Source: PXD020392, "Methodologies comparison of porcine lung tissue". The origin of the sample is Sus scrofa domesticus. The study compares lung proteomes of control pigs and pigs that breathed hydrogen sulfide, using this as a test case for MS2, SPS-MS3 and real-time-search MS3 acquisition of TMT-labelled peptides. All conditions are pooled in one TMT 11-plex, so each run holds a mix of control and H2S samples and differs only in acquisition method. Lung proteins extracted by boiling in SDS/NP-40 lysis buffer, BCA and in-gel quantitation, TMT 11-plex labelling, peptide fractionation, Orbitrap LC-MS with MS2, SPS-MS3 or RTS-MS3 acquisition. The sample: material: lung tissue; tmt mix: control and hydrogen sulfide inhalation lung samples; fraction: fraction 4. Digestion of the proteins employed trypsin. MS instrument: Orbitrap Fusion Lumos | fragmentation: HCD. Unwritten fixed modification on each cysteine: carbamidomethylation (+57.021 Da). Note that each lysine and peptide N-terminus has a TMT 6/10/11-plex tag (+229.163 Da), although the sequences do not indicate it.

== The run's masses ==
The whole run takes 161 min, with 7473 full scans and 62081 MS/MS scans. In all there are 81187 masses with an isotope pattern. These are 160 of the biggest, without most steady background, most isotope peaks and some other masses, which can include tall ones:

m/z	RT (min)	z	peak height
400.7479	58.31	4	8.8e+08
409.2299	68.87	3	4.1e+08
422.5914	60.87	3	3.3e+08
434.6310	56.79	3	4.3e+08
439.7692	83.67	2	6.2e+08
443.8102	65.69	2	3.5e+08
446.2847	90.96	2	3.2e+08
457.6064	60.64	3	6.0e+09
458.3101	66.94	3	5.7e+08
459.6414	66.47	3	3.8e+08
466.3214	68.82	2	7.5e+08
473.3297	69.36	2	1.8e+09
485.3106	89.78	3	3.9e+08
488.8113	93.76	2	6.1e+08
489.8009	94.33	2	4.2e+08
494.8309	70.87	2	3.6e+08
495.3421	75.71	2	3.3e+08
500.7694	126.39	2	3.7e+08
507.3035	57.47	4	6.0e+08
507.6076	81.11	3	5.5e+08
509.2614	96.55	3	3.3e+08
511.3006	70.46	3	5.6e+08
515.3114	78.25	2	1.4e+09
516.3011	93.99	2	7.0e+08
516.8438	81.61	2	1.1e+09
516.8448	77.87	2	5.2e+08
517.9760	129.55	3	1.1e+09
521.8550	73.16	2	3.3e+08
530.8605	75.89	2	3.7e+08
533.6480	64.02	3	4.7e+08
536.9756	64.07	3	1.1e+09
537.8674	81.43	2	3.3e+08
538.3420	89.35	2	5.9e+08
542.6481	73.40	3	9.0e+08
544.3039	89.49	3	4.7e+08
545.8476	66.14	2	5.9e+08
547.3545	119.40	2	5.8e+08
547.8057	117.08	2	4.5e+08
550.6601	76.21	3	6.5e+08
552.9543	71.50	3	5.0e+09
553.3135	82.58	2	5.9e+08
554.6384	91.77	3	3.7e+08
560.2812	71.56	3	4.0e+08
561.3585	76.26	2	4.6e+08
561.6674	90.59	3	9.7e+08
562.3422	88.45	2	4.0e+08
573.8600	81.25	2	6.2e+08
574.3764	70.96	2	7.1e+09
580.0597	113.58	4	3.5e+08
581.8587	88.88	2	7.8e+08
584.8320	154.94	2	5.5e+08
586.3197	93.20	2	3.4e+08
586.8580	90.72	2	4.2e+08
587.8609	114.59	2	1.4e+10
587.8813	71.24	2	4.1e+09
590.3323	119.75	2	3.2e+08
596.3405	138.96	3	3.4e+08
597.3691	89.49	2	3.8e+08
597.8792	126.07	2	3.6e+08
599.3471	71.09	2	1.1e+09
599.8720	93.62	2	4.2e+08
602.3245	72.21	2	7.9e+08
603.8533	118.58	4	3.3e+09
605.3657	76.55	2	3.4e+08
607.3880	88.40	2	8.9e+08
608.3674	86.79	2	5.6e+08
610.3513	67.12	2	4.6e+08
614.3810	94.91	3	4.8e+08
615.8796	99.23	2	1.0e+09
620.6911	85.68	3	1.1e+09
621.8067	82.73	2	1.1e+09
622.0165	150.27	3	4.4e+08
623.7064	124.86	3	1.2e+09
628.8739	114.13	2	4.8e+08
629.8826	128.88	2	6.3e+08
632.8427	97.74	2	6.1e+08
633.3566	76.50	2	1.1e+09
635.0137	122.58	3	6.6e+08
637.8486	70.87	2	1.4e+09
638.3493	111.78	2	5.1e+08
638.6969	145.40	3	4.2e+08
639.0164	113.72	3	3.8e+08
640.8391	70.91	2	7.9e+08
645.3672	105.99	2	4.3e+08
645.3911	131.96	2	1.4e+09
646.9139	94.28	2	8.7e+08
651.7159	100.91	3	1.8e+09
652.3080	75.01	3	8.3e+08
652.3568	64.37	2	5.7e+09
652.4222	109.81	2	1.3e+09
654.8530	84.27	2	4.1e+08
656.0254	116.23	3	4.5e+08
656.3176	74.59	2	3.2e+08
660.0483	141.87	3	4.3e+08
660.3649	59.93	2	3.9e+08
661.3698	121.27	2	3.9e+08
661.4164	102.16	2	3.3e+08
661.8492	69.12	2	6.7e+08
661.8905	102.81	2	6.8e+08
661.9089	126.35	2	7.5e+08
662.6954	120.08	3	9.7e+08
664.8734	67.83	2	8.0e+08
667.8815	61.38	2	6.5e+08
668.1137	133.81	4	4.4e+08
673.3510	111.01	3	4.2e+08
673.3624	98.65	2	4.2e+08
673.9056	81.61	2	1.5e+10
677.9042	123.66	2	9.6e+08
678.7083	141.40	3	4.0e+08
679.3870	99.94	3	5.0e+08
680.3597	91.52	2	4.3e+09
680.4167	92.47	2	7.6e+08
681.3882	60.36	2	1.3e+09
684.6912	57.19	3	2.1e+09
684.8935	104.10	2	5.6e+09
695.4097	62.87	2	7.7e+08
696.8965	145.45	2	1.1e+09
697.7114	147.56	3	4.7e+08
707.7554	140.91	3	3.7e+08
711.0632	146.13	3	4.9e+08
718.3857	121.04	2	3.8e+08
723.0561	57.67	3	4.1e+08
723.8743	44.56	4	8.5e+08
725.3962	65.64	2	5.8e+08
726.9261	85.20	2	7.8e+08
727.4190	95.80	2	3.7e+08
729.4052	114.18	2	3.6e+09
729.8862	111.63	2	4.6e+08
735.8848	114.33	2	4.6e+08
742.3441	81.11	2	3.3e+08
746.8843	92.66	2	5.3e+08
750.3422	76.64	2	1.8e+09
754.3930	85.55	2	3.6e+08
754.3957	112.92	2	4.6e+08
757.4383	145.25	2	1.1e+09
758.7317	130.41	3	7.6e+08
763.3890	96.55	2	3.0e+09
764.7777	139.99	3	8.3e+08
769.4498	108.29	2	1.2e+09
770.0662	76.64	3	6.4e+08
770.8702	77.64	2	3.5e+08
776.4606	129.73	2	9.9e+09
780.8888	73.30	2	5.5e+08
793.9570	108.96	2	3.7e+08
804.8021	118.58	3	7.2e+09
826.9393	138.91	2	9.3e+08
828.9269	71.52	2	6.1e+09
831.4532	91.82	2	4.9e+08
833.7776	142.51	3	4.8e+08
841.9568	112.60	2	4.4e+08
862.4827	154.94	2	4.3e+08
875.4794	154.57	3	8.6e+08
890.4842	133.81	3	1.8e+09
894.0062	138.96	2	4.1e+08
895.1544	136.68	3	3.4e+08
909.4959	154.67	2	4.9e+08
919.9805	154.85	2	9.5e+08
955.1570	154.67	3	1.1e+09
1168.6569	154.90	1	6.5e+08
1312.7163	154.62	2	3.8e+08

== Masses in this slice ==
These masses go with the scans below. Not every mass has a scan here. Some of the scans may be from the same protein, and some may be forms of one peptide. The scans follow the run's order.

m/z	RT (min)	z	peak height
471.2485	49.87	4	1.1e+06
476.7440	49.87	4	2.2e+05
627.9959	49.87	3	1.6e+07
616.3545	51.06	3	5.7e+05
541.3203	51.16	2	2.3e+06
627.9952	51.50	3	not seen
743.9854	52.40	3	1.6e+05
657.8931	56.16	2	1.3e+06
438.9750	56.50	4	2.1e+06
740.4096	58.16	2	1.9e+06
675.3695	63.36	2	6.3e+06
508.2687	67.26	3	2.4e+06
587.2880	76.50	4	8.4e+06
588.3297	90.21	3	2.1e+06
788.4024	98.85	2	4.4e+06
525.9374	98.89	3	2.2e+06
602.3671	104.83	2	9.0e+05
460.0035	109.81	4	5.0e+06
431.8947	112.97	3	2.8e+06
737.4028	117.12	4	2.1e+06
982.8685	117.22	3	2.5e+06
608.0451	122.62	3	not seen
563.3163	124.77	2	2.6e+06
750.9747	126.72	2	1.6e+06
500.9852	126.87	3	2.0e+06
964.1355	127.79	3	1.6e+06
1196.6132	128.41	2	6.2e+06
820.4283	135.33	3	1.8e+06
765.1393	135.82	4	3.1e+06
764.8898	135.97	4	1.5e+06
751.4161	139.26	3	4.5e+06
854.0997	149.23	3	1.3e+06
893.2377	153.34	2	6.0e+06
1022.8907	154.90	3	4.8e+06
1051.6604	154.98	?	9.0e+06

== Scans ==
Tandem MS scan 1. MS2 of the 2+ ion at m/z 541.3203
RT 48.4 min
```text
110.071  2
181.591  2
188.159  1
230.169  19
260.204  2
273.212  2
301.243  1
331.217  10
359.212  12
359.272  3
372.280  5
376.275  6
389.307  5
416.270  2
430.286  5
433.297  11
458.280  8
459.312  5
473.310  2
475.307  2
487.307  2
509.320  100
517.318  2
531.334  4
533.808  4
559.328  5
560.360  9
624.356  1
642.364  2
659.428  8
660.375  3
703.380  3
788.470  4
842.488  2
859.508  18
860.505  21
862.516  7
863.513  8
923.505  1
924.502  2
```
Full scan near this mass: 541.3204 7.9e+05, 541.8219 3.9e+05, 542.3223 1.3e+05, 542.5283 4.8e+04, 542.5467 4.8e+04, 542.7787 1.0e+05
Candidates, best first: {"EVHQALR": "90%"}
From: Olfactory receptor (A0A8D1HV06)
Fragment assignments: 110.071 Imm-H, 230.169 tag ion, 331.217 a1+, 359.212 b1+, 430.286 a2+, 458.280 b2+, 487.307 y4+, 624.356 y5+

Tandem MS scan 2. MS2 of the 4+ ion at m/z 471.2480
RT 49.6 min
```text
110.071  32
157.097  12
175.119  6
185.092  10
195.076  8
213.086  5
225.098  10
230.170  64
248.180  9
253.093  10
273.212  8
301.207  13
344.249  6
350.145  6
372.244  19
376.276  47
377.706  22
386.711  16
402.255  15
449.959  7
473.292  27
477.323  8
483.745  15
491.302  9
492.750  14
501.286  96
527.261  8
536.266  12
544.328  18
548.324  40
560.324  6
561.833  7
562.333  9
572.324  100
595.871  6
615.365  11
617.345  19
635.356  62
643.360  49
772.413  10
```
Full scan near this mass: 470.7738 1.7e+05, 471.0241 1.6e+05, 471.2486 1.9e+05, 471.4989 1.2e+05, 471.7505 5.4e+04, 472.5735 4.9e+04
Candidates, best first: {"AAEAAAPSPDHSGDK": "99%"}
From: Tensin 3 (TNS3, A0A8D1MMD2)
Fragment assignments: 110.071 Imm-H, 157.097 internal PS-CO, 185.092 internal PS, 213.086 internal PD, 225.098 internal HS, 230.170 tag ion, 253.093 internal DH, 273.212 a1+, 301.207 b1+, 344.249 a2+, 350.145 internal PDH, 372.244 b2+, 376.276 y1+, 377.706 y5-H2O++, 386.711 y5++, 473.292 a3+, 483.745 y7-H2O++, 491.302 y2+, 492.750 y7++, 501.286 b3+, 527.261 y8-H2O++, 536.266 y8++, 544.328 a4+, 548.324 y3+, 572.324 b4+, 615.365 a5+, 617.345 y4-H2O+, 635.356 y4+, 643.360 b5+, 772.413 y5+

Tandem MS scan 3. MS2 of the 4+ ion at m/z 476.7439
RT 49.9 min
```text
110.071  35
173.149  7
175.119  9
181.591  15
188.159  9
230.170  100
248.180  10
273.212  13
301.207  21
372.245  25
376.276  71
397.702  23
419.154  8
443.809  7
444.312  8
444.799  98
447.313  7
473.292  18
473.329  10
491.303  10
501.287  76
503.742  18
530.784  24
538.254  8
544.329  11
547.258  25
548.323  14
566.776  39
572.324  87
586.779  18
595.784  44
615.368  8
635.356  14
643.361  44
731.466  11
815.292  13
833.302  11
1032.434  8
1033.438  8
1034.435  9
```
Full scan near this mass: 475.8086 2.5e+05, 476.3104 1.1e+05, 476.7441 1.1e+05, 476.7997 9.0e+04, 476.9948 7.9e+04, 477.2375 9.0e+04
Relative to scan 2, the neutral mass is about 21.98 Da heavier. Shared peaks include that scan's b2+, b3+, b4+, b5+, y1+, y2+, y3+ and y4+. Shifted by that mass, divided by the ion's charge: that scan's y7++ to 503.742, y8++ to 547.258.
Candidates, best first: {"AAEAAAPSPDHSGDK, carrying a sodium ion in place of a proton (+21.982 Da) at an undetermined site": "90%"}
From: Tensin 3 (TNS3, A0A8D1MMD2)
Fragment assignments: 110.071 Imm-H, 230.170 tag ion, 273.212 a1+, 301.207 b1+, 372.245 b2+, 376.276 y1+, 419.154 internal PSPD[+21.9819], 473.292 a3+, 491.303 y2+, 501.287 b3+, 503.742 y7++, 538.254 y8-H2O++, 544.329 a4+, 547.258 y8++, 548.323 y3+, 572.324 b4+, 586.779 y9-H2O++, 595.784 y9++, 615.368 a5+, 635.356 y4+, 643.361 b5+

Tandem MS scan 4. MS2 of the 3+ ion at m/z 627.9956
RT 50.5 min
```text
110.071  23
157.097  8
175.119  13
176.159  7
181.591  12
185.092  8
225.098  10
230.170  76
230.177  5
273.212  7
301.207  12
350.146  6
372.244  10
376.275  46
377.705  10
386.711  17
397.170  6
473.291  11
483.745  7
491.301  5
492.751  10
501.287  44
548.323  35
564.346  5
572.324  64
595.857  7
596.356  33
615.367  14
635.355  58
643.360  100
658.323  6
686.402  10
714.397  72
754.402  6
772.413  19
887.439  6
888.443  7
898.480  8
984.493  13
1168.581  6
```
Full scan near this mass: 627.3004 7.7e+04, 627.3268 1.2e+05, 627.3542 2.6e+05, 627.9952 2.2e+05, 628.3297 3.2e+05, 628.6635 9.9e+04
The same neutral mass as scan 2, in a different charge state. Recurring here: scan 2's b5+, y1+, y2+, y3+, y4+, y5+, y5++ and y7++.
Candidates, best first: {"AAEAAAPSPDHSGDK": "99%"}
From: Tensin 3 (TNS3, A0A8D1MMD2)
Fragment assignments: 110.071 Imm-H, 157.097 internal PS-CO, 185.092 internal PS, 225.098 internal HS, 230.170 tag ion, 273.212 a1+, 301.207 b1+, 350.146 internal PDH, 372.244 b2+, 376.275 y1+, 377.705 y5-H2O++, 386.711 y5++, 397.170 internal PSPD, 473.291 a3+, 483.745 y7-H2O++, 491.301 y2+, 492.751 y7++, 501.287 b3+, 548.323 y3+, 572.324 b4+, 615.367 a5+, 635.355 y4+, 643.360 b5+, 686.402 a6+, 714.397 b6+, 754.402 y5-H2O+, 772.413 y5+, 887.439 y6+, 898.480 b8+, 984.493 y7+, 1168.581 y9+

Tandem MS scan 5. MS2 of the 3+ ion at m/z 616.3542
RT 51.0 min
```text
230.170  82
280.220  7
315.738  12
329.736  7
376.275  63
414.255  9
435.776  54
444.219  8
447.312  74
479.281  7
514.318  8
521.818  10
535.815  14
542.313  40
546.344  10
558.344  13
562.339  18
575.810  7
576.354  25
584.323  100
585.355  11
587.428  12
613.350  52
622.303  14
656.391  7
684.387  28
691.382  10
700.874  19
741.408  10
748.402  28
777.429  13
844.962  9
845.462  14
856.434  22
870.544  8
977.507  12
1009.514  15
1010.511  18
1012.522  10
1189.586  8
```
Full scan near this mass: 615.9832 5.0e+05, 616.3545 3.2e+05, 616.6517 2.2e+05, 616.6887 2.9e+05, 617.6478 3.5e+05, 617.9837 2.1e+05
Candidates, best first: {"KAPDAESQDAK": "99%"}
From: Zinc finger protein 830 (A0A8D1CC94)
Fragment assignments: 230.170 tag ion, 329.736 b2++, 376.275 y1+, 435.776 b4++, 447.312 y2+, 535.815 b6++, 562.339 y3+, 587.428 b1+, 622.303 y10-NH3++, 700.874 b9++, 777.429 y5+, 870.544 b4+, 977.507 y7+, 1189.586 y9+

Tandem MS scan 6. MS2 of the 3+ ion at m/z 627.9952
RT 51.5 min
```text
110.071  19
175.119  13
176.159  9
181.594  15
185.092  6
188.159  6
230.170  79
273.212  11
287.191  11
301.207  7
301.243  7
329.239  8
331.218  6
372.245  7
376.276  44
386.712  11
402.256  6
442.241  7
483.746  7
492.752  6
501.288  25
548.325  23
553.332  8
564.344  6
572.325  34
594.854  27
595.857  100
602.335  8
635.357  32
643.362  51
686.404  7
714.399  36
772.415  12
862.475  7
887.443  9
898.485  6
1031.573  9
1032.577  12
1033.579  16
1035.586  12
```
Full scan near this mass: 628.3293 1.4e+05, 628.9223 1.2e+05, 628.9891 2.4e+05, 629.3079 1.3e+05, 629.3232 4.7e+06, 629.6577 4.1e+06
The same neutral mass as scan 2, at another charge, but 2 min later. Recurring here: that scan's b4+, b5+, y1+, y3+, y4+, y5+, y5++ and y7++.
Candidates, best first: {"AAEAAAPSPDHSGDK": "99%"}
From: Tensin 3 (TNS3, A0A8D1MMD2)
Fragment assignments: 110.071 Imm-H, 185.092 internal PS, 230.170 tag ion, 273.212 a1+, 301.207 b1+, 372.245 b2+, 376.276 y1+, 386.712 y5++, 483.746 y7-H2O++, 492.752 y7++, 501.288 b3+, 548.325 y3+, 572.325 b4+, 635.357 y4+, 643.362 b5+, 686.404 a6+, 714.399 b6+, 772.415 y5+, 887.443 y6+, 898.485 b8+

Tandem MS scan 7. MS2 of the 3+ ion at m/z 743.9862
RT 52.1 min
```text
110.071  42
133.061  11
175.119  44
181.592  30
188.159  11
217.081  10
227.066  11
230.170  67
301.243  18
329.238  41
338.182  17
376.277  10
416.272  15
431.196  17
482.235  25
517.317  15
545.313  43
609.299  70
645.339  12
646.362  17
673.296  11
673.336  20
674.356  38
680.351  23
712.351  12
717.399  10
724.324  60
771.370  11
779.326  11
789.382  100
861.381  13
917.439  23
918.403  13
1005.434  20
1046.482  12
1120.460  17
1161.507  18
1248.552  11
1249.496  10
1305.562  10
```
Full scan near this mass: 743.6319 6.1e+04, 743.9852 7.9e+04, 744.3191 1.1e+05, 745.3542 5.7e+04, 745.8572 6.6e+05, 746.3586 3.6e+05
Candidates, best first: {"VSEEDQEDSGHDTM[+15.9949]SYR": "99%"}
From: Phosphatidylinositol 3,4,5-trisphosphate-dependent Rac exchanger 1 protein (PREX1, A0A0B8RSD1)
Fragment assignments: 110.071 Imm-H, 175.119 y1+, 217.081 internal SE, 230.170 tag ion, 301.243 a1+, 329.238 b1+, 338.182 y2+, 416.272 b2+, 517.317 a3+, 545.313 b3+, 609.299 y5-CH4SO+, 646.362 a4+, 673.296 y5+, 674.356 b4+, 724.324 y6-CH4SO+, 771.370 b5-H2O+, 779.326 b12++, 789.382 b5+, 861.381 y7-CH4SO+, 917.439 b6+, 918.403 y8-CH4SO+, 1005.434 y9-CH4SO+, 1046.482 b7+, 1120.460 y10-CH4SO+, 1161.507 b8+, 1248.552 b9+, 1305.562 b10+

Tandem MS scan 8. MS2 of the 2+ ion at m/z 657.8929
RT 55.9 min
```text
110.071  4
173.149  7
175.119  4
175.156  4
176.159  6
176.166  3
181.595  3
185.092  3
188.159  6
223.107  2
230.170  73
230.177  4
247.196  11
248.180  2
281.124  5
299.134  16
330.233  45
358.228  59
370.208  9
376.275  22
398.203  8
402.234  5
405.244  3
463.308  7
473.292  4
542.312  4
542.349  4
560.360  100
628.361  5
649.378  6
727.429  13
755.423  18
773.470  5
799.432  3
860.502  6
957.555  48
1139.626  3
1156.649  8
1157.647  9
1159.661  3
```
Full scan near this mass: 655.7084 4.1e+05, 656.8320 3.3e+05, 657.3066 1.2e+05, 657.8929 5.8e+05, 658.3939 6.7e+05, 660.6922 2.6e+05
Candidates, best first: {"QPSNVPSK": "99%"}
From: Zinc finger protein 830 (A0A8D1CC94)
Fragment assignments: 185.092 internal PS, 230.170 tag ion, 281.124 internal PSN-H2O, 299.134 internal PSN, 330.233 a1+, 358.228 b1+, 376.275 y1+, 398.203 internal PSNV, 463.308 y2+, 542.312 b3+, 542.349 y3-H2O+, 560.360 y3+, 649.378 p-NH3++, 727.429 a5+, 755.423 b5+, 773.470 y5+, 860.502 y6+, 957.555 y7+

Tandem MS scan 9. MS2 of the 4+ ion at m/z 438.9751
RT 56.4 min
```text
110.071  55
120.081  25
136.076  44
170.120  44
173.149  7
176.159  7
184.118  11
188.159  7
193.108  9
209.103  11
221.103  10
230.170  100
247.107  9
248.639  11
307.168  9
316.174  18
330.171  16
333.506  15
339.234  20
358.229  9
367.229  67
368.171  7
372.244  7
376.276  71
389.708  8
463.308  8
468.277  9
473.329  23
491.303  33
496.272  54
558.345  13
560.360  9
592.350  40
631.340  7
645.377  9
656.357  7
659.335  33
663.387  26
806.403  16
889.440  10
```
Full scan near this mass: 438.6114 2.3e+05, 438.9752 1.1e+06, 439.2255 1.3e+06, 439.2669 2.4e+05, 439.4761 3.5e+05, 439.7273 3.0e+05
Candidates, best first: {"HEYFM[+15.9949]HATDK": "99%"}
From: Dystroglycan 1 (DAG1, Q29243)
Fragment assignments: 110.071 Imm-H, 120.081 Imm-F, 136.076 Imm-Y, 184.118 b1++, 209.103 internal HA, 230.170 tag ion, 248.639 b2++, 330.171 b3++, 339.234 a1+, 367.229 b1+, 376.276 y1+, 468.277 a2+, 491.303 y2+, 496.272 b2+, 592.350 y3+, 631.340 a3+, 645.377 y4-H2O+, 659.335 b3+, 663.387 y4+, 806.403 b4+, 889.440 b5-CH4SO+

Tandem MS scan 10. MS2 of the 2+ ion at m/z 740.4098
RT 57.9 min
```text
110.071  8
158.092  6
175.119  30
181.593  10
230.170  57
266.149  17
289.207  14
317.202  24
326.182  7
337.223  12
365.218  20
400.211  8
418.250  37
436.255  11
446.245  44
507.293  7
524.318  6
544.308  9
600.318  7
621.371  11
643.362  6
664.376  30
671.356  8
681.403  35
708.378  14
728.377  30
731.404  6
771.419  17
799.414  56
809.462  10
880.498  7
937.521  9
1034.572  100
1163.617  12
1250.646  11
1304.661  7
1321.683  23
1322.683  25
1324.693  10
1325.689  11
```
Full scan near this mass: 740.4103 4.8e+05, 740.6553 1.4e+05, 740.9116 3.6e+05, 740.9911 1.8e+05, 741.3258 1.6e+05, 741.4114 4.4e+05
Candidates, best first: {"SEPGAGAPPAVAAR": "99%"}
From: MAP7 domain containing 1 (MAP7D1, F1SV46)
Fragment assignments: 158.092 y1-NH3+, 175.119 y1+, 230.170 tag ion, 266.149 internal APP, 289.207 a1+, 317.202 b1+, 365.218 internal PPAV, 418.250 a2+, 436.255 internal PPAVA, 446.245 b2+, 507.293 internal PPAVAA, 600.318 b4+, 643.362 a5+, 664.376 y7-NH3+, 671.356 b5+, 681.403 y7+, 728.377 b6+, 731.404 p-H2O++, 771.419 a7+, 799.414 b7+, 809.462 y9+, 880.498 y10+, 937.521 y11+, 1034.572 y12+, 1163.617 b11+

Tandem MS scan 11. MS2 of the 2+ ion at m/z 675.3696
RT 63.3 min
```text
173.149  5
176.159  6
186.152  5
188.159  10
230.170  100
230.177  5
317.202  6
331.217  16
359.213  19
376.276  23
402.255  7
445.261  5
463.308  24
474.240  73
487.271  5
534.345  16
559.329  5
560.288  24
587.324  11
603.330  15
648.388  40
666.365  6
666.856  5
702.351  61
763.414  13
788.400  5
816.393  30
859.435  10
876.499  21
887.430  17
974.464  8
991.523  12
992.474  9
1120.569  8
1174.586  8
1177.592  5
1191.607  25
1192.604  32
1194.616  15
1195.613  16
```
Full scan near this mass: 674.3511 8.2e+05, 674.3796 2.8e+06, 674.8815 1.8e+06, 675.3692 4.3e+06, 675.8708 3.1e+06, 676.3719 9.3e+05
Candidates, best first: {"EDLDNASK": "99%"}
From: Tensin 3 (TNS3, A0A8D1MMD2)
Fragment assignments: 230.170 tag ion, 331.217 a1+, 359.213 b1+, 376.276 y1+, 463.308 y2+, 474.240 b2+, 534.345 y3+, 559.329 a3+, 587.324 b3+, 648.388 y4+, 666.365 p-H2O++, 666.856 p-NH3++, 702.351 b4+, 763.414 y5+, 788.400 a5+, 816.393 b5+, 859.435 a6+, 876.499 y6+, 887.430 b6+, 974.464 b7+, 991.523 y7+

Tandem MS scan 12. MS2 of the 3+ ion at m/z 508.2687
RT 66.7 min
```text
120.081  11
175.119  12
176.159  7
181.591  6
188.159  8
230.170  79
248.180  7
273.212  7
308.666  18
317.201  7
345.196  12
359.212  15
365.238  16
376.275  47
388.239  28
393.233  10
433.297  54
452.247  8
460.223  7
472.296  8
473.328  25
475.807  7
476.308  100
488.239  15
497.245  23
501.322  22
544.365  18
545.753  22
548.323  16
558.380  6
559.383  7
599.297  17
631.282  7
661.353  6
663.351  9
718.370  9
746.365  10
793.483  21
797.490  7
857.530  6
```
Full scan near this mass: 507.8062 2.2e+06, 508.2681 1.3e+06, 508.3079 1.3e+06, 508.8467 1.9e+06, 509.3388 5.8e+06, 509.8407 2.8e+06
Candidates, best first: {"DDRFPDN[+0.9840]GK": "99%"}
From: Tensin 3 (TNS3, A0A8D1MMD2)
Fragment assignments: 120.081 Imm-F, 230.170 tag ion, 308.666 b3++, 317.201 a1+, 345.196 b1+, 376.275 y1+, 433.297 y2+, 460.223 b2+, 488.239 b6++, 545.753 b7++, 548.323 y3+, 599.297 b3-NH3+, 663.351 y4+, 746.365 b4-NH3+

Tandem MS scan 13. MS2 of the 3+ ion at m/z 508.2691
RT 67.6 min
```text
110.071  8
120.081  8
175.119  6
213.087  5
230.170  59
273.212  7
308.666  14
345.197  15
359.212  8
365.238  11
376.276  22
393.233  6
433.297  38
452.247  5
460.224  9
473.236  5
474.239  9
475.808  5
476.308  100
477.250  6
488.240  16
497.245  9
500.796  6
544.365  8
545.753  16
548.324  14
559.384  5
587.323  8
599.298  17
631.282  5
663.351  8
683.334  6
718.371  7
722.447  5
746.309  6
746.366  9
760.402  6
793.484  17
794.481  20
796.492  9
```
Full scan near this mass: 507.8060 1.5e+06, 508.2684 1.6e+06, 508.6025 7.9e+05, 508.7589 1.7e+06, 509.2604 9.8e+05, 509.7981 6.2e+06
The same precursor as scan 12. Shared peaks include scan 12's b2+, b3++, b6++, b7++, y1+, y2+, y3+ and y4+.
Candidates, best first: {"DDRFPDN[+0.9840]GK": "99%"}
From: Tensin 3 (TNS3, A0A8D1MMD2)
Fragment assignments: 120.081 Imm-F, 230.170 tag ion, 308.666 b3++, 345.197 b1+, 376.276 y1+, 433.297 y2+, 460.224 b2+, 488.240 b6++, 545.753 b7++, 548.324 y3+, 599.298 b3-NH3+, 663.351 y4+, 746.366 b4-NH3+, 760.402 y5+

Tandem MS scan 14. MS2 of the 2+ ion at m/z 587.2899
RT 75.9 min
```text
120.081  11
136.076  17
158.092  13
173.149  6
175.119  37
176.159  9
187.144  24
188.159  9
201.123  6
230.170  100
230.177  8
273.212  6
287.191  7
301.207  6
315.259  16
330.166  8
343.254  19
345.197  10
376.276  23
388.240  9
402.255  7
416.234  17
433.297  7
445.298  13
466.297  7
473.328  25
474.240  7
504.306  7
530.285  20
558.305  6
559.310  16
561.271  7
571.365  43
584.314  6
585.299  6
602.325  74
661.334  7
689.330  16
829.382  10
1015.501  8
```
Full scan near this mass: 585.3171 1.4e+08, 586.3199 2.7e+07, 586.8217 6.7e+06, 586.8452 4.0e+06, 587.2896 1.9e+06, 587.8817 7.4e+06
Candidates, best first: {"DESQYFR": "75%", "another sequence or form": "25%"}
From: Phosphatidylinositol 3,4,5-trisphosphate-dependent Rac exchanger 1 protein (PREX1, A0A0B8RSD1), if the peptide is right
Fragment assignments: 120.081 Imm-F, 136.076 Imm-Y, 158.092 y1-NH3+, 175.119 y1+, 230.170 tag ion, 345.197 b1+, 474.240 b2+, 561.271 b3+, 661.334 a4+, 689.330 b4+, 829.382 y6+

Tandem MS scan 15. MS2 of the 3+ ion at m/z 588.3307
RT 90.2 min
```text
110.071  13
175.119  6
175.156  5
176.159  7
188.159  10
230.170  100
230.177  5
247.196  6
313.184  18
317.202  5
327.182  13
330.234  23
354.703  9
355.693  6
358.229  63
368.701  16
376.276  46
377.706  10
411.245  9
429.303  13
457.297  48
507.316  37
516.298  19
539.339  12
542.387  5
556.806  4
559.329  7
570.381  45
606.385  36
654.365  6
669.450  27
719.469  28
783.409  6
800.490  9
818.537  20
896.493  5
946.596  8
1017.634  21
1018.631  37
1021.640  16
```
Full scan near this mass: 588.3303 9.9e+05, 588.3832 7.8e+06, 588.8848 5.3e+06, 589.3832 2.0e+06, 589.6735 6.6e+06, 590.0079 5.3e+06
Candidates, best first: {"QTGHTLLEDYK": "99%"}
From: Spartin (SPG20, A0A0B8S003)
Fragment assignments: 110.071 Imm-H, 230.170 tag ion, 327.182 b4++, 330.234 a1+, 358.229 b1+, 368.701 b5-H2O++, 376.276 y1+, 377.706 b5++, 516.298 b3+, 539.339 y2+, 654.365 y3+, 783.409 y4+, 896.493 y5+

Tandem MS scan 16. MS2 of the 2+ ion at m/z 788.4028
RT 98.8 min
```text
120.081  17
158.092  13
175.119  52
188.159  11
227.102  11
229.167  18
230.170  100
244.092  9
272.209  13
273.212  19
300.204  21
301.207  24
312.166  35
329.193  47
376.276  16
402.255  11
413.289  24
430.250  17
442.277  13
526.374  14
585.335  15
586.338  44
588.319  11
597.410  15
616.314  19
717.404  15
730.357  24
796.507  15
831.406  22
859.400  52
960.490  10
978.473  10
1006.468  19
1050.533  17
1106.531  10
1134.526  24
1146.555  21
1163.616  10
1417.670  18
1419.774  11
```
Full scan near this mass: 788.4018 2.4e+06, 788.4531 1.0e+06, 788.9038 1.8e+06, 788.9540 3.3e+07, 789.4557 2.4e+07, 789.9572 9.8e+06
Candidates, best first: {"AEGENEFQIPGR": "99%"}
From: Spartin (SPG20, A0A0B8S003)
Fragment assignments: 120.081 Imm-F, 158.092 y1-NH3+, 175.119 y1+, 230.170 tag ion, 244.092 internal EN, 273.212 a1+, 301.207 b1+, 312.166 y3-NH3+, 329.193 y3+, 402.255 a2+, 430.250 b2+, 442.277 y4+, 588.319 a4+, 616.314 b4+, 717.404 y6+, 730.357 b5+, 831.406 a6+, 859.400 b6+, 960.490 y8+, 978.473 a7+, 1006.468 b7+, 1106.531 a8+, 1134.526 b8+, 1146.555 y10+

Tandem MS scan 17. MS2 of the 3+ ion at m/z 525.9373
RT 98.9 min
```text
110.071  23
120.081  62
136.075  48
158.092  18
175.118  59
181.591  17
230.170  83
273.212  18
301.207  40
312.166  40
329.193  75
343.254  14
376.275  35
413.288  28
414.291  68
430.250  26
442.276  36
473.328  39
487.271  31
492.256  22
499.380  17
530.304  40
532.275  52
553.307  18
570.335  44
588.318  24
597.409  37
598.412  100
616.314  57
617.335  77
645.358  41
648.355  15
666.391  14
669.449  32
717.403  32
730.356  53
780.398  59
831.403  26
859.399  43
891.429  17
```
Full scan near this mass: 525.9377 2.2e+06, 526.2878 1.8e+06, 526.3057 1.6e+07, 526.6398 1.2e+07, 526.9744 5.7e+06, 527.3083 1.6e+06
Same neutral mass as scan 16, at another charge and at about the same time. Shared peaks include scan 16's b2+, b4+, b5+, b6+, y1+, y3+, y4+ and y6+.
Candidates, best first: {"AEGENEFQIPGR": "99%"}
From: Spartin (SPG20, A0A0B8S003)
Fragment assignments: 120.081 Imm-F, 158.092 y1-NH3+, 175.118 y1+, 230.170 tag ion, 273.212 a1+, 301.207 b1+, 312.166 y3-NH3+, 329.193 y3+, 430.250 b2+, 442.276 y4+, 487.271 b3+, 553.307 y5-NH3+, 570.335 y5+, 588.318 a4+, 616.314 b4+, 717.403 y6+, 730.356 b5+, 831.403 a6+, 859.399 b6+
Apparently also in the isolation window: ALIAAQYSGAQVR (3+), giving 414.291 b2+, 530.304 y5+, 598.412 b4+, 617.335 y6+, 669.449 b5+, 780.398 y7+

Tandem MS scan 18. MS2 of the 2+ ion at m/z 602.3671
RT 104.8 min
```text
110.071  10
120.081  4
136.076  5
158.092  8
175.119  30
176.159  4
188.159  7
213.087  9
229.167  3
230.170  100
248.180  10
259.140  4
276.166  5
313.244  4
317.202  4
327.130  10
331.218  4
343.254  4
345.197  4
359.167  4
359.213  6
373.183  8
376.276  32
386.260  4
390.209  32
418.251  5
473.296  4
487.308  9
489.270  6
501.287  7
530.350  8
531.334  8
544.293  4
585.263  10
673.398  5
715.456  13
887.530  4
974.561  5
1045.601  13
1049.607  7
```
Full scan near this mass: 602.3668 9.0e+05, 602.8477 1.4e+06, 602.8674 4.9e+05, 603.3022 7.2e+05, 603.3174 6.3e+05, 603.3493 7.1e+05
Candidates, best first: {"STLALLGGSR": "99%"}
From: Tensin 3 (TNS3, A0A8D1MMD2)
Fragment assignments: 158.092 y1-NH3+, 175.119 y1+, 230.170 tag ion, 317.202 b1+, 359.167 y4-NH3+, 418.251 b2+, 531.334 b3+, 673.398 y7+, 715.456 b5+, 887.530 y9+

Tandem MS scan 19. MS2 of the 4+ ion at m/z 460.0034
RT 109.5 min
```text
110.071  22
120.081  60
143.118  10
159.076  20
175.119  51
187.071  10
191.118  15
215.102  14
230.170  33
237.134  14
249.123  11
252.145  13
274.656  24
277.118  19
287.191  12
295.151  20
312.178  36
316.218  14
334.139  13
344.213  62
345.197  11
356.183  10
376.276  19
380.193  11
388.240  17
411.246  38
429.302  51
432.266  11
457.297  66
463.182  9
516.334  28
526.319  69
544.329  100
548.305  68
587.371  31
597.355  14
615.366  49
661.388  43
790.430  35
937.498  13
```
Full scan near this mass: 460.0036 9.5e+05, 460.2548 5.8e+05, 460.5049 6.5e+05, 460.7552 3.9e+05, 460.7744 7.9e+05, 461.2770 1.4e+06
Candidates, best first: {"GGLSAVDAFEIHVHR": "99%"}
From: Dystroglycan 1 (DAG1, Q29243)
Fragment assignments: 110.071 Imm-H, 120.081 Imm-F, 159.076 internal SA, 175.119 y1+, 187.071 internal DA, 215.102 internal VD, 230.170 tag ion, 237.134 internal HV, 249.123 internal FE-CO, 274.656 y4++, 277.118 internal FE, 287.191 b1+, 295.151 y2-NH3+, 312.178 y2+, 316.218 a2+, 334.139 internal DAF, 344.213 b2+, 380.193 internal EIH, 411.246 y3+, 429.302 a3+, 457.297 b3+, 463.182 internal DAFE, 516.334 a4+, 526.319 b4-H2O+, 544.329 b4+, 548.305 y4+, 587.371 a5+, 597.355 b5-H2O+, 615.366 b5+, 661.388 y5+, 790.430 y6+, 937.498 y7+

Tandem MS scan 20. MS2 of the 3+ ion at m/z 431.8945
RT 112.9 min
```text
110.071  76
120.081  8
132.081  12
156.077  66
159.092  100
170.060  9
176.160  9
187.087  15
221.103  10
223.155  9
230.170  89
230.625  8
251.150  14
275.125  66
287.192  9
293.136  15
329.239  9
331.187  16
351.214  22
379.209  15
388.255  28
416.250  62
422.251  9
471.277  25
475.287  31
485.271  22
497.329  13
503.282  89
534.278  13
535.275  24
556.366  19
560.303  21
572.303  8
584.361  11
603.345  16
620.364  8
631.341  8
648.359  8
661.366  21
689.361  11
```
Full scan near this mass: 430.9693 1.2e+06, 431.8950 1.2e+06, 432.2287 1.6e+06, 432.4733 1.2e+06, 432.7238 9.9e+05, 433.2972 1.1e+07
Candidates, best first: {"WSWAGALHH": "99%"}
From: MAP7 domain containing 1 (MAP7D1, F1SV46)
Fragment assignments: 110.071 Imm-H, 156.077 y1+, 159.092 Imm-W, 223.155 internal LH-CO, 230.170 tag ion, 251.150 internal LH, 275.125 y2-H2O+, 293.136 y2+, 379.209 internal GALH, 388.255 a1+, 416.250 b1+, 475.287 a2+, 485.271 b2-H2O+, 503.282 b2+, 534.278 y5+, 661.366 a3+, 689.361 b3+

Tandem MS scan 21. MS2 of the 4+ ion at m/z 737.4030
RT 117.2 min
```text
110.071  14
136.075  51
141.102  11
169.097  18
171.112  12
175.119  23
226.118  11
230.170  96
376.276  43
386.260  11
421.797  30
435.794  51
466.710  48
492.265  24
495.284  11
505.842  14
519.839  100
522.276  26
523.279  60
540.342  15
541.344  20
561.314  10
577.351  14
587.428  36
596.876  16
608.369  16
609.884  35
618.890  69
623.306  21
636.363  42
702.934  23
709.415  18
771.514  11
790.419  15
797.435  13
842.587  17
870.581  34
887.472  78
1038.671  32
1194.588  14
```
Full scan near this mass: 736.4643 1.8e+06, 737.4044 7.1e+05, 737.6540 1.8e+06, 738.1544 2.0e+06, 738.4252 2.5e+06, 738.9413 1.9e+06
Candidates, best first: {"KPSVPAPTPAYGQGSYPTQTWVR": "99%"}
From: Tensin 3 (TNS3, A0A8D1MMD2)
Fragment assignments: 136.075 Imm-Y, 141.102 internal PA-CO, 169.097 internal PA, 175.119 y1+, 230.170 tag ion, 386.260 b3++, 435.794 b4++, 519.839 b6++, 561.314 y4+, 587.428 b1+, 609.884 b8-H2O++, 618.890 b8++, 702.934 b10++, 771.514 b3+, 790.419 y6+, 842.587 a4+, 870.581 b4+, 887.472 y7+, 1038.671 b6+, 1194.588 y10+

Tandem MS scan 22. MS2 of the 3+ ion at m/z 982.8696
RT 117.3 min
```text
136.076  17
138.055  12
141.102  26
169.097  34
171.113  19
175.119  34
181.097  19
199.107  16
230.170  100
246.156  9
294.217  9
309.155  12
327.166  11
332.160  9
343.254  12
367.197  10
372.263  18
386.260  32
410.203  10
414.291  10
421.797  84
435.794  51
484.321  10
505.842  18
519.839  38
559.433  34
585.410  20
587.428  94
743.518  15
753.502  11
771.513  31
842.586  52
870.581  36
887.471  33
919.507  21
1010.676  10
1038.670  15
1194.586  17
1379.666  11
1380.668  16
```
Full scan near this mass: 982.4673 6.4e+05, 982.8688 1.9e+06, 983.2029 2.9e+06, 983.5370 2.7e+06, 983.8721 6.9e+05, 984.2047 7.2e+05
The same neutral mass as scan 21, in a different charge state and at about the same time. Shared peaks include scan 21's b3++, b4+, b4++, b6+, b6++, y1+, y7+ and y10+.
Candidates, best first: {"KPSVPAPTPAYGQGSYPTQTWVR": "90%"}
From: Tensin 3 (TNS3, A0A8D1MMD2)
Fragment assignments: 136.076 Imm-Y, 141.102 internal PA-CO, 169.097 internal PA, 171.113 internal PT-CO, 175.119 y1+, 181.097 internal PT-H2O, 199.107 internal PT, 230.170 tag ion, 294.217 b1++, 309.155 internal PTQ-H2O, 327.166 internal PTQ, 332.160 internal PAY, 367.197 internal PAPT, 386.260 b3++, 435.794 b4++, 484.321 b5++, 519.839 b6++, 559.433 a1+, 587.428 b1+, 743.518 a3+, 753.502 b3-H2O+, 771.513 b3+, 842.586 a4+, 870.581 b4+, 887.471 y7+, 1010.676 a6+, 1038.670 b6+, 1194.586 y10+, 1379.666 y12+, 1380.668 y12+ isotope

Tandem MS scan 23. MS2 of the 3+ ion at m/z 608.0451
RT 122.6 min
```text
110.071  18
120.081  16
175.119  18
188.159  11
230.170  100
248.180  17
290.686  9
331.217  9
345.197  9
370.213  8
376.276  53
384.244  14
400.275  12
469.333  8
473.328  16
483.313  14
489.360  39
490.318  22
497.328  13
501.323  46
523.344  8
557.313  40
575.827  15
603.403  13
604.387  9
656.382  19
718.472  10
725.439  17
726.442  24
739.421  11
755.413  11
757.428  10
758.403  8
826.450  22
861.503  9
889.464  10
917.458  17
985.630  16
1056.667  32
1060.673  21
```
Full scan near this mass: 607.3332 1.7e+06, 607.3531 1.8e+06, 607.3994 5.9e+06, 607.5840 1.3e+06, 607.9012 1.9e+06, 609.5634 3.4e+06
Candidates, best first: {"VATPPPSVLQLNK": "90%"}
From: Tensin 3 (TNS3, A0A8D1MMD2)
Fragment assignments: 230.170 tag ion, 376.276 y1+, 400.275 b2+, 473.328 a3+, 483.313 b3-H2O+, 490.318 y2+, 501.323 b3+, 603.403 y3+, 861.503 b7-H2O+

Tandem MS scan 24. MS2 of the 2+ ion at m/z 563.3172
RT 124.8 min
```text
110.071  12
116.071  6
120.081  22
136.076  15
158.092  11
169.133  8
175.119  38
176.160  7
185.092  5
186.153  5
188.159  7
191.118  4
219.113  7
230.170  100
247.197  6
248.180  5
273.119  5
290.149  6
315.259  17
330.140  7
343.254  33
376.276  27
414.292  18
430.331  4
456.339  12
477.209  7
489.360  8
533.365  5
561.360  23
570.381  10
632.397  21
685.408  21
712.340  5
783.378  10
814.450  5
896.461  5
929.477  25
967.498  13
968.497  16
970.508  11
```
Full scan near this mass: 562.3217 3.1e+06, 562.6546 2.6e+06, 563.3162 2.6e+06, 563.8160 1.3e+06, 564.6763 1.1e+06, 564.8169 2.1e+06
Candidates, best first: {"LAFAFGDR": "99%"}
From: Dystroglycan 1 (DAG1, Q29243)
Fragment assignments: 120.081 Imm-F, 158.092 y1-NH3+, 175.119 y1+, 230.170 tag ion, 273.119 y2-NH3+, 290.149 y2+, 315.259 a1+, 330.140 y3-NH3+, 343.254 b1+, 414.292 b2+, 477.209 y4-NH3+, 533.365 a3+, 561.360 b3+, 632.397 b4+, 712.340 y6+, 783.378 y7+

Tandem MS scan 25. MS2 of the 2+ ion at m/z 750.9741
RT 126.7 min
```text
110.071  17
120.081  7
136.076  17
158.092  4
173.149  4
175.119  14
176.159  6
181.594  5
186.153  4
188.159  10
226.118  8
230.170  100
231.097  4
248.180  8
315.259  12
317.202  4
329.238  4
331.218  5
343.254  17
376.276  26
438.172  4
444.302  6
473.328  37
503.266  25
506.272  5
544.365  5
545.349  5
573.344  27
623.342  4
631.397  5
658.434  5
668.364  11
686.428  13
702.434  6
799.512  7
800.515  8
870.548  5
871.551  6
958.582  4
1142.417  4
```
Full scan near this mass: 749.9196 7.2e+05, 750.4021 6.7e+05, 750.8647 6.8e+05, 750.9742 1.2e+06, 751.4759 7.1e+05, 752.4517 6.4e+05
Candidates, best first: {"LTEIIASAPK": "99%"}
From: Ribosome quality control complex subunit NEMF (NEMF, A0A4X1SI25)
Fragment assignments: 230.170 tag ion, 315.259 a1+, 343.254 b1+, 376.276 y1+, 444.302 b2+, 473.328 y2+, 544.365 y3+, 545.349 a3+, 573.344 b3+, 631.397 y4+, 658.434 a4+, 686.428 b4+, 702.434 y5+, 799.512 b5+, 870.548 b6+

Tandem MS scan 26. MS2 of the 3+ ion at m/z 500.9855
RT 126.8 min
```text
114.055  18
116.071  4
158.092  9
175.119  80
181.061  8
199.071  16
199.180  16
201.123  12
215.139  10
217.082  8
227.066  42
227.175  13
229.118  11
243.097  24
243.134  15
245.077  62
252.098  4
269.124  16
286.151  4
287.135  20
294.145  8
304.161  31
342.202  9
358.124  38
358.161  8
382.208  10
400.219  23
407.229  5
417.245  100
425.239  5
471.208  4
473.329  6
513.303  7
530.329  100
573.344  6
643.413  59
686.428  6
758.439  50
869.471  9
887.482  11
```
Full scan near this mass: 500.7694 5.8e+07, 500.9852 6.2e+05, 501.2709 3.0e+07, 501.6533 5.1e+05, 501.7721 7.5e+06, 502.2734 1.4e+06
Same neutral mass as scan 25, in a different charge state and at about the same time. The peaks in common include scan 25's b3+, b4+ and y2+.
Candidates, best first: {"LTEIIASAPK": "90%"}
From: Ribosome quality control complex subunit NEMF (NEMF, A0A4X1SI25)
Fragment assignments: 473.329 y2+, 573.344 b3+, 686.428 b4+

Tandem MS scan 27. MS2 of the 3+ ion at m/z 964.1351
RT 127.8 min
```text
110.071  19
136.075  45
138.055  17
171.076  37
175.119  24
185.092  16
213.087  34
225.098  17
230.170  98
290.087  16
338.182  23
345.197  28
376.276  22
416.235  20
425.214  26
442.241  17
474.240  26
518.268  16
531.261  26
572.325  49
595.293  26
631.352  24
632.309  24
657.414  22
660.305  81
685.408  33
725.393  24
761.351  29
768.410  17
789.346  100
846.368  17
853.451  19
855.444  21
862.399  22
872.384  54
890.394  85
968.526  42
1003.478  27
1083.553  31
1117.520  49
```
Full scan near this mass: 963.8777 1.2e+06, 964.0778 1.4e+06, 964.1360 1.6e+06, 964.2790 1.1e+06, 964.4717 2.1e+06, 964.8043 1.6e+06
Candidates, best first: {"DEGEETLNYPDTTIDLSHLQSQR": "99%"}
From: Ribosome quality control complex subunit NEMF (NEMF, A0A4X1SI25)
Fragment assignments: 110.071 Imm-H, 136.075 Imm-Y, 175.119 y1+, 185.092 internal PD-CO, 213.087 internal PD, 225.098 internal SH, 230.170 tag ion, 338.182 internal LSH, 345.197 b1+, 474.240 b2+, 518.268 y4+, 531.261 b3+, 631.352 y5+, 632.309 a4+, 660.305 b4+, 761.351 a5+, 768.410 y6+, 789.346 b5+, 855.444 y7+, 862.399 a6+, 872.384 b6-H2O+, 890.394 b6+, 968.526 y8+, 1003.478 b7+, 1083.553 y9+, 1117.520 b8+

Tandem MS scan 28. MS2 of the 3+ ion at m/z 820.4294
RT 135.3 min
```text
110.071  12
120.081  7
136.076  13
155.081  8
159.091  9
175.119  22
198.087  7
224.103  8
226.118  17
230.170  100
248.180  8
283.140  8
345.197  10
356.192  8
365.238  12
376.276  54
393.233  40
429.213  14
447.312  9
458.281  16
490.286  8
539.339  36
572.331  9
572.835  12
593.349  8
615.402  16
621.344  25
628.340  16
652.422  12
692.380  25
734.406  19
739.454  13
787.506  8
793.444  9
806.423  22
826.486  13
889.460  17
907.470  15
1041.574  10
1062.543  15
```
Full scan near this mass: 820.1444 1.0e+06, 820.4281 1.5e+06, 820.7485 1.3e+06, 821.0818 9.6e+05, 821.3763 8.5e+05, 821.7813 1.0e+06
Candidates, best first: {"YPPFSPSGPQMGSASSLYK": "99%"}
From: Tensin 3 (TNS3, A0A8D1MMD2)
Fragment assignments: 120.081 Imm-F, 136.076 Imm-Y, 230.170 tag ion, 283.140 internal GPQ, 365.238 a1+, 376.276 y1+, 393.233 b1+, 429.213 internal PPFS, 490.286 b2+, 539.339 y2+, 652.422 y3+, 734.406 b4+, 739.454 y4+, 826.486 y5+, 1041.574 y8+, 1062.543 b8+
Apparently also in the isolation window: DLYANTVLSGGTTM[+15.9949]YPGIADR (3+), giving 175.119 y1+, 458.281 b2+, 621.344 b3+, 628.340 y6+, 692.380 b4+, 806.423 b5+, 907.470 b6+

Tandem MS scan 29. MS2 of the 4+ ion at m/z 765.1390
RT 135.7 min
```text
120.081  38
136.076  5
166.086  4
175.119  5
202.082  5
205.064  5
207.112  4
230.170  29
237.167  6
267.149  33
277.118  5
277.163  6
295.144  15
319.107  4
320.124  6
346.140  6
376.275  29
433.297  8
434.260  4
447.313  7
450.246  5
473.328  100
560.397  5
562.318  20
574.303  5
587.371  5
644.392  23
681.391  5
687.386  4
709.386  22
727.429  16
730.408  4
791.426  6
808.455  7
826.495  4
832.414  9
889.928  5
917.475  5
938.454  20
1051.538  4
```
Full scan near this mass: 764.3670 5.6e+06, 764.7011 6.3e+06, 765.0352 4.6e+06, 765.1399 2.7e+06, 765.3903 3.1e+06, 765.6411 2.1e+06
Candidates, best first: {"SWVQFNSNSQLM[+15.9949]YGLPDSSHVGK isolated at M+2": "20%", "DGERPQGPGRRHEDHQDHHWLLR": "15%", "SWVQFNSNSQLMYGLP[+15.9949]DSSHVGK isolated at M+2": "10%", "another sequence or form": "55%"}
From: Dystroglycan 1 (DAG1, Q29243), if the peptide is right
Fragment assignments, assuming the first: 120.081 Imm-F, 136.076 Imm-Y, 230.170 tag ion, 376.275 y1+, 433.297 y2+, 730.408 b4+

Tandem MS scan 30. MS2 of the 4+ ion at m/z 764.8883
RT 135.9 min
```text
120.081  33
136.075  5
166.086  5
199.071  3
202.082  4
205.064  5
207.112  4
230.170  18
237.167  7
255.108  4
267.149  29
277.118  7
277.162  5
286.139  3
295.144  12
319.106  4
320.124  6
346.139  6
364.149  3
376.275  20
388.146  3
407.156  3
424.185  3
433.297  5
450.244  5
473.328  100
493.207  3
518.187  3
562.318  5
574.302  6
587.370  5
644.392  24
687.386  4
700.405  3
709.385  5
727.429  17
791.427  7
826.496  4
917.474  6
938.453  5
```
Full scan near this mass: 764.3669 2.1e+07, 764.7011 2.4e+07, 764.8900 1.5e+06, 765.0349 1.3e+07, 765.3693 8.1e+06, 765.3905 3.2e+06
Candidates, best first: {"SWVQFNSNSQLM[+15.9949]YGLPDSSHVGK isolated at M+1": "20%", "MATTATCTRFTDDYQLFEELGK": "10%", "SWVQFNSNSQLMYGLP[+15.9949]DSSHVGK isolated at M+1": "10%", "another sequence or form": "60%"}
From: Dystroglycan 1 (DAG1, Q29243), if the peptide is right
Fragment assignments, assuming the first: 120.081 Imm-F, 136.075 Imm-Y, 230.170 tag ion, 376.275 y1+, 433.297 y2+

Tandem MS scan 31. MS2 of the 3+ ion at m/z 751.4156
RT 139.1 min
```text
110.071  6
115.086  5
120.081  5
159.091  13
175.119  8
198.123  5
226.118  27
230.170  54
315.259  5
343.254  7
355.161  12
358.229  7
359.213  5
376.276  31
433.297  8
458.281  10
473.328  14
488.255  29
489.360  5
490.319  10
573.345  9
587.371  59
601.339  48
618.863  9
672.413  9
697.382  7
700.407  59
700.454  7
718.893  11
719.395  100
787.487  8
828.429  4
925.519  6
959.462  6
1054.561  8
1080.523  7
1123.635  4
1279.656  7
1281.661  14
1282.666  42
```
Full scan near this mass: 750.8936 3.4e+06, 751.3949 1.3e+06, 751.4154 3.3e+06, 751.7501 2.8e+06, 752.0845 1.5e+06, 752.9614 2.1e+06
Candidates, best first: {"EELVPQEPQWSLPNK": "99%"}
From: MAP7 domain containing 1 (MAP7D1, F1SV46)
Fragment assignments: 159.091 Imm-W, 198.123 internal PQ-CO, 226.118 internal PQ, 230.170 tag ion, 355.161 internal PQE, 359.213 b1+, 376.276 y1+, 488.255 b2+, 490.319 y2+, 573.345 a3+, 587.371 y3+, 601.339 b3+, 672.413 a4+, 700.407 b4+, 700.454 y4+, 719.395 y10-H2O++, 787.487 y5+, 925.519 b6+, 1054.561 b7+

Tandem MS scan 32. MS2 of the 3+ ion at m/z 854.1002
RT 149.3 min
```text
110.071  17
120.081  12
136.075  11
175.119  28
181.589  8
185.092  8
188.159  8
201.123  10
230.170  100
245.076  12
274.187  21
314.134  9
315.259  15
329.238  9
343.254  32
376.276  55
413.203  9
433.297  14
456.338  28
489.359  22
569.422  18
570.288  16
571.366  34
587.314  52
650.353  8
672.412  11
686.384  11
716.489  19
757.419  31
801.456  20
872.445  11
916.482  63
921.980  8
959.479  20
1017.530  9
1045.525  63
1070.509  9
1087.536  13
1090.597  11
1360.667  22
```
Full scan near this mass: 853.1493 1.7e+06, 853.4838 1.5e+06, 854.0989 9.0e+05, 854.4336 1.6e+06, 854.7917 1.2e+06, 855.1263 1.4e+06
Candidates, best first: {"LLDTEDELSDIQSDAVPSEVR": "99%"}
From: Phosphodiesterase (PDE1C, A0A4X1SSD1)
Fragment assignments: 175.119 y1+, 185.092 internal PS, 201.123 internal LS, 230.170 tag ion, 245.076 internal ED, 274.187 y2+, 314.134 internal PSE, 315.259 a1+, 343.254 b1+, 413.203 internal VPSE, 456.338 b2+, 570.288 y5-NH3+, 571.366 b3+, 587.314 y5+, 672.412 b4+, 686.384 y6+, 757.419 y7+, 801.456 b5+, 872.445 y8+, 916.482 b6+, 959.479 y9+, 1017.530 a7+, 1045.525 b7+, 1070.509 y10-NH3+, 1087.536 y10+, 1360.667 b10+

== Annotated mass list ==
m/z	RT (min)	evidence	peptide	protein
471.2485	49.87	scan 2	AAEAAAPSPDHSGDK	TNS3
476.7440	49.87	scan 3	AAEAAAPSPDHSGDK with a sodium ion in place of a proton (+21.982 Da); the site is not settled	TNS3
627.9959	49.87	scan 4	AAEAAAPSPDHSGDK	TNS3
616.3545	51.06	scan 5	KAPDAESQDAK	Zinc finger protein 830 (A0A8D1CC94)
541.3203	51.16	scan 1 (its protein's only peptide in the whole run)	EVHQALR	Olfactory receptor (A0A8D1HV06) (rests on one peptide)
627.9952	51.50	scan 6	AAEAAAPSPDHSGDK	TNS3
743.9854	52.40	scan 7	VSEEDQEDSGHDTM[+15.9949]SYR	PREX1
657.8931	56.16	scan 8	QPSNVPSK	Zinc finger protein 830 (A0A8D1CC94)
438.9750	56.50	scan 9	HEYFM[+15.9949]HATDK	DAG1
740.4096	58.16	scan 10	SEPGAGAPPAVAAR	MAP7D1
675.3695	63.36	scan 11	EDLDNASK	TNS3
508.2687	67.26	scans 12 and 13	DDRFPDN[+0.9840]GK	TNS3
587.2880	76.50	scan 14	DESQYFR (uncertain)	PREX1, if the peptide is right
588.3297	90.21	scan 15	QTGHTLLEDYK	SPG20
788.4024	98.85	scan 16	AEGENEFQIPGR	SPG20
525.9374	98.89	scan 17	AEGENEFQIPGR	SPG20
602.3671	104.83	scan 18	STLALLGGSR	TNS3
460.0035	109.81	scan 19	GGLSAVDAFEIHVHR	DAG1
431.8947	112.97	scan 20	WSWAGALHH	MAP7D1
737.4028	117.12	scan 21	KPSVPAPTPAYGQGSYPTQTWVR	TNS3
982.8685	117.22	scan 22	KPSVPAPTPAYGQGSYPTQTWVR	TNS3
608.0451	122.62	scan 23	VATPPPSVLQLNK	TNS3
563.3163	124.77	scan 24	LAFAFGDR	DAG1
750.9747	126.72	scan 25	LTEIIASAPK	NEMF
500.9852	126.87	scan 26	LTEIIASAPK	NEMF
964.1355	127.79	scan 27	DEGEETLNYPDTTIDLSHLQSQR	NEMF
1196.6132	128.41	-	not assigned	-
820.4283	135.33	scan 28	YPPFSPSGPQMGSASSLYK	TNS3
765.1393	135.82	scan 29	SWVQFNSNSQLM[+15.9949]YGLPDSSHVGK isolated at M+2 (only a guess)	DAG1, if the peptide is right
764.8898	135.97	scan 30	SWVQFNSNSQLM[+15.9949]YGLPDSSHVGK isolated at M+1 (only a guess)	DAG1, if the peptide is right
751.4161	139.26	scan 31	EELVPQEPQWSLPNK	MAP7D1
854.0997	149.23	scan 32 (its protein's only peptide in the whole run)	LLDTEDELSDIQSDAVPSEVR	PDE1C (rests on one peptide)
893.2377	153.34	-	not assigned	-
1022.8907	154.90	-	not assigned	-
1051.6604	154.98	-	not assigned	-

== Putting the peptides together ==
- Scans 2, 3, 4, 6, 11, 12, 13, 18, 21, 22, 23 and 28: 7 peptides of Tensin 3 (TNS3, A0A8D1MMD2). These scans cover residues 277-293, 569-591, 988-1006, 1082-1091, 1271-1285 and 1339-1351 of its 1572 residues.
- Scans 5 and 8: 2 peptides of Zinc finger protein 830 (A0A8D1CC94). These scans cover residues 97-107 and 178-185 of its 367 residues.
- Scans 9, 19 and 24: 3 peptides of Dystroglycan 1 (DAG1, Q29243). These scans cover residues 555-579 and 615-622 of its 877 residues. Scans 29 and 30 may belong here too.
- Scans 10, 20 and 31: 3 peptides of MAP7 domain containing 1 (MAP7D1, F1SV46). These scans cover residues 7-20, 233-241 and 769-783 of its 887 residues.
- Scans 15, 16 and 17: 2 peptides of Spartin (SPG20, A0A0B8S003). These scans cover residues 342-353 and 622-632 of its 671 residues.
- Scans 25, 26 and 27: 2 peptides of Ribosome quality control complex subunit NEMF (NEMF, A0A4X1SI25). These scans cover residues 147-156 and 746-768 of its 1119 residues.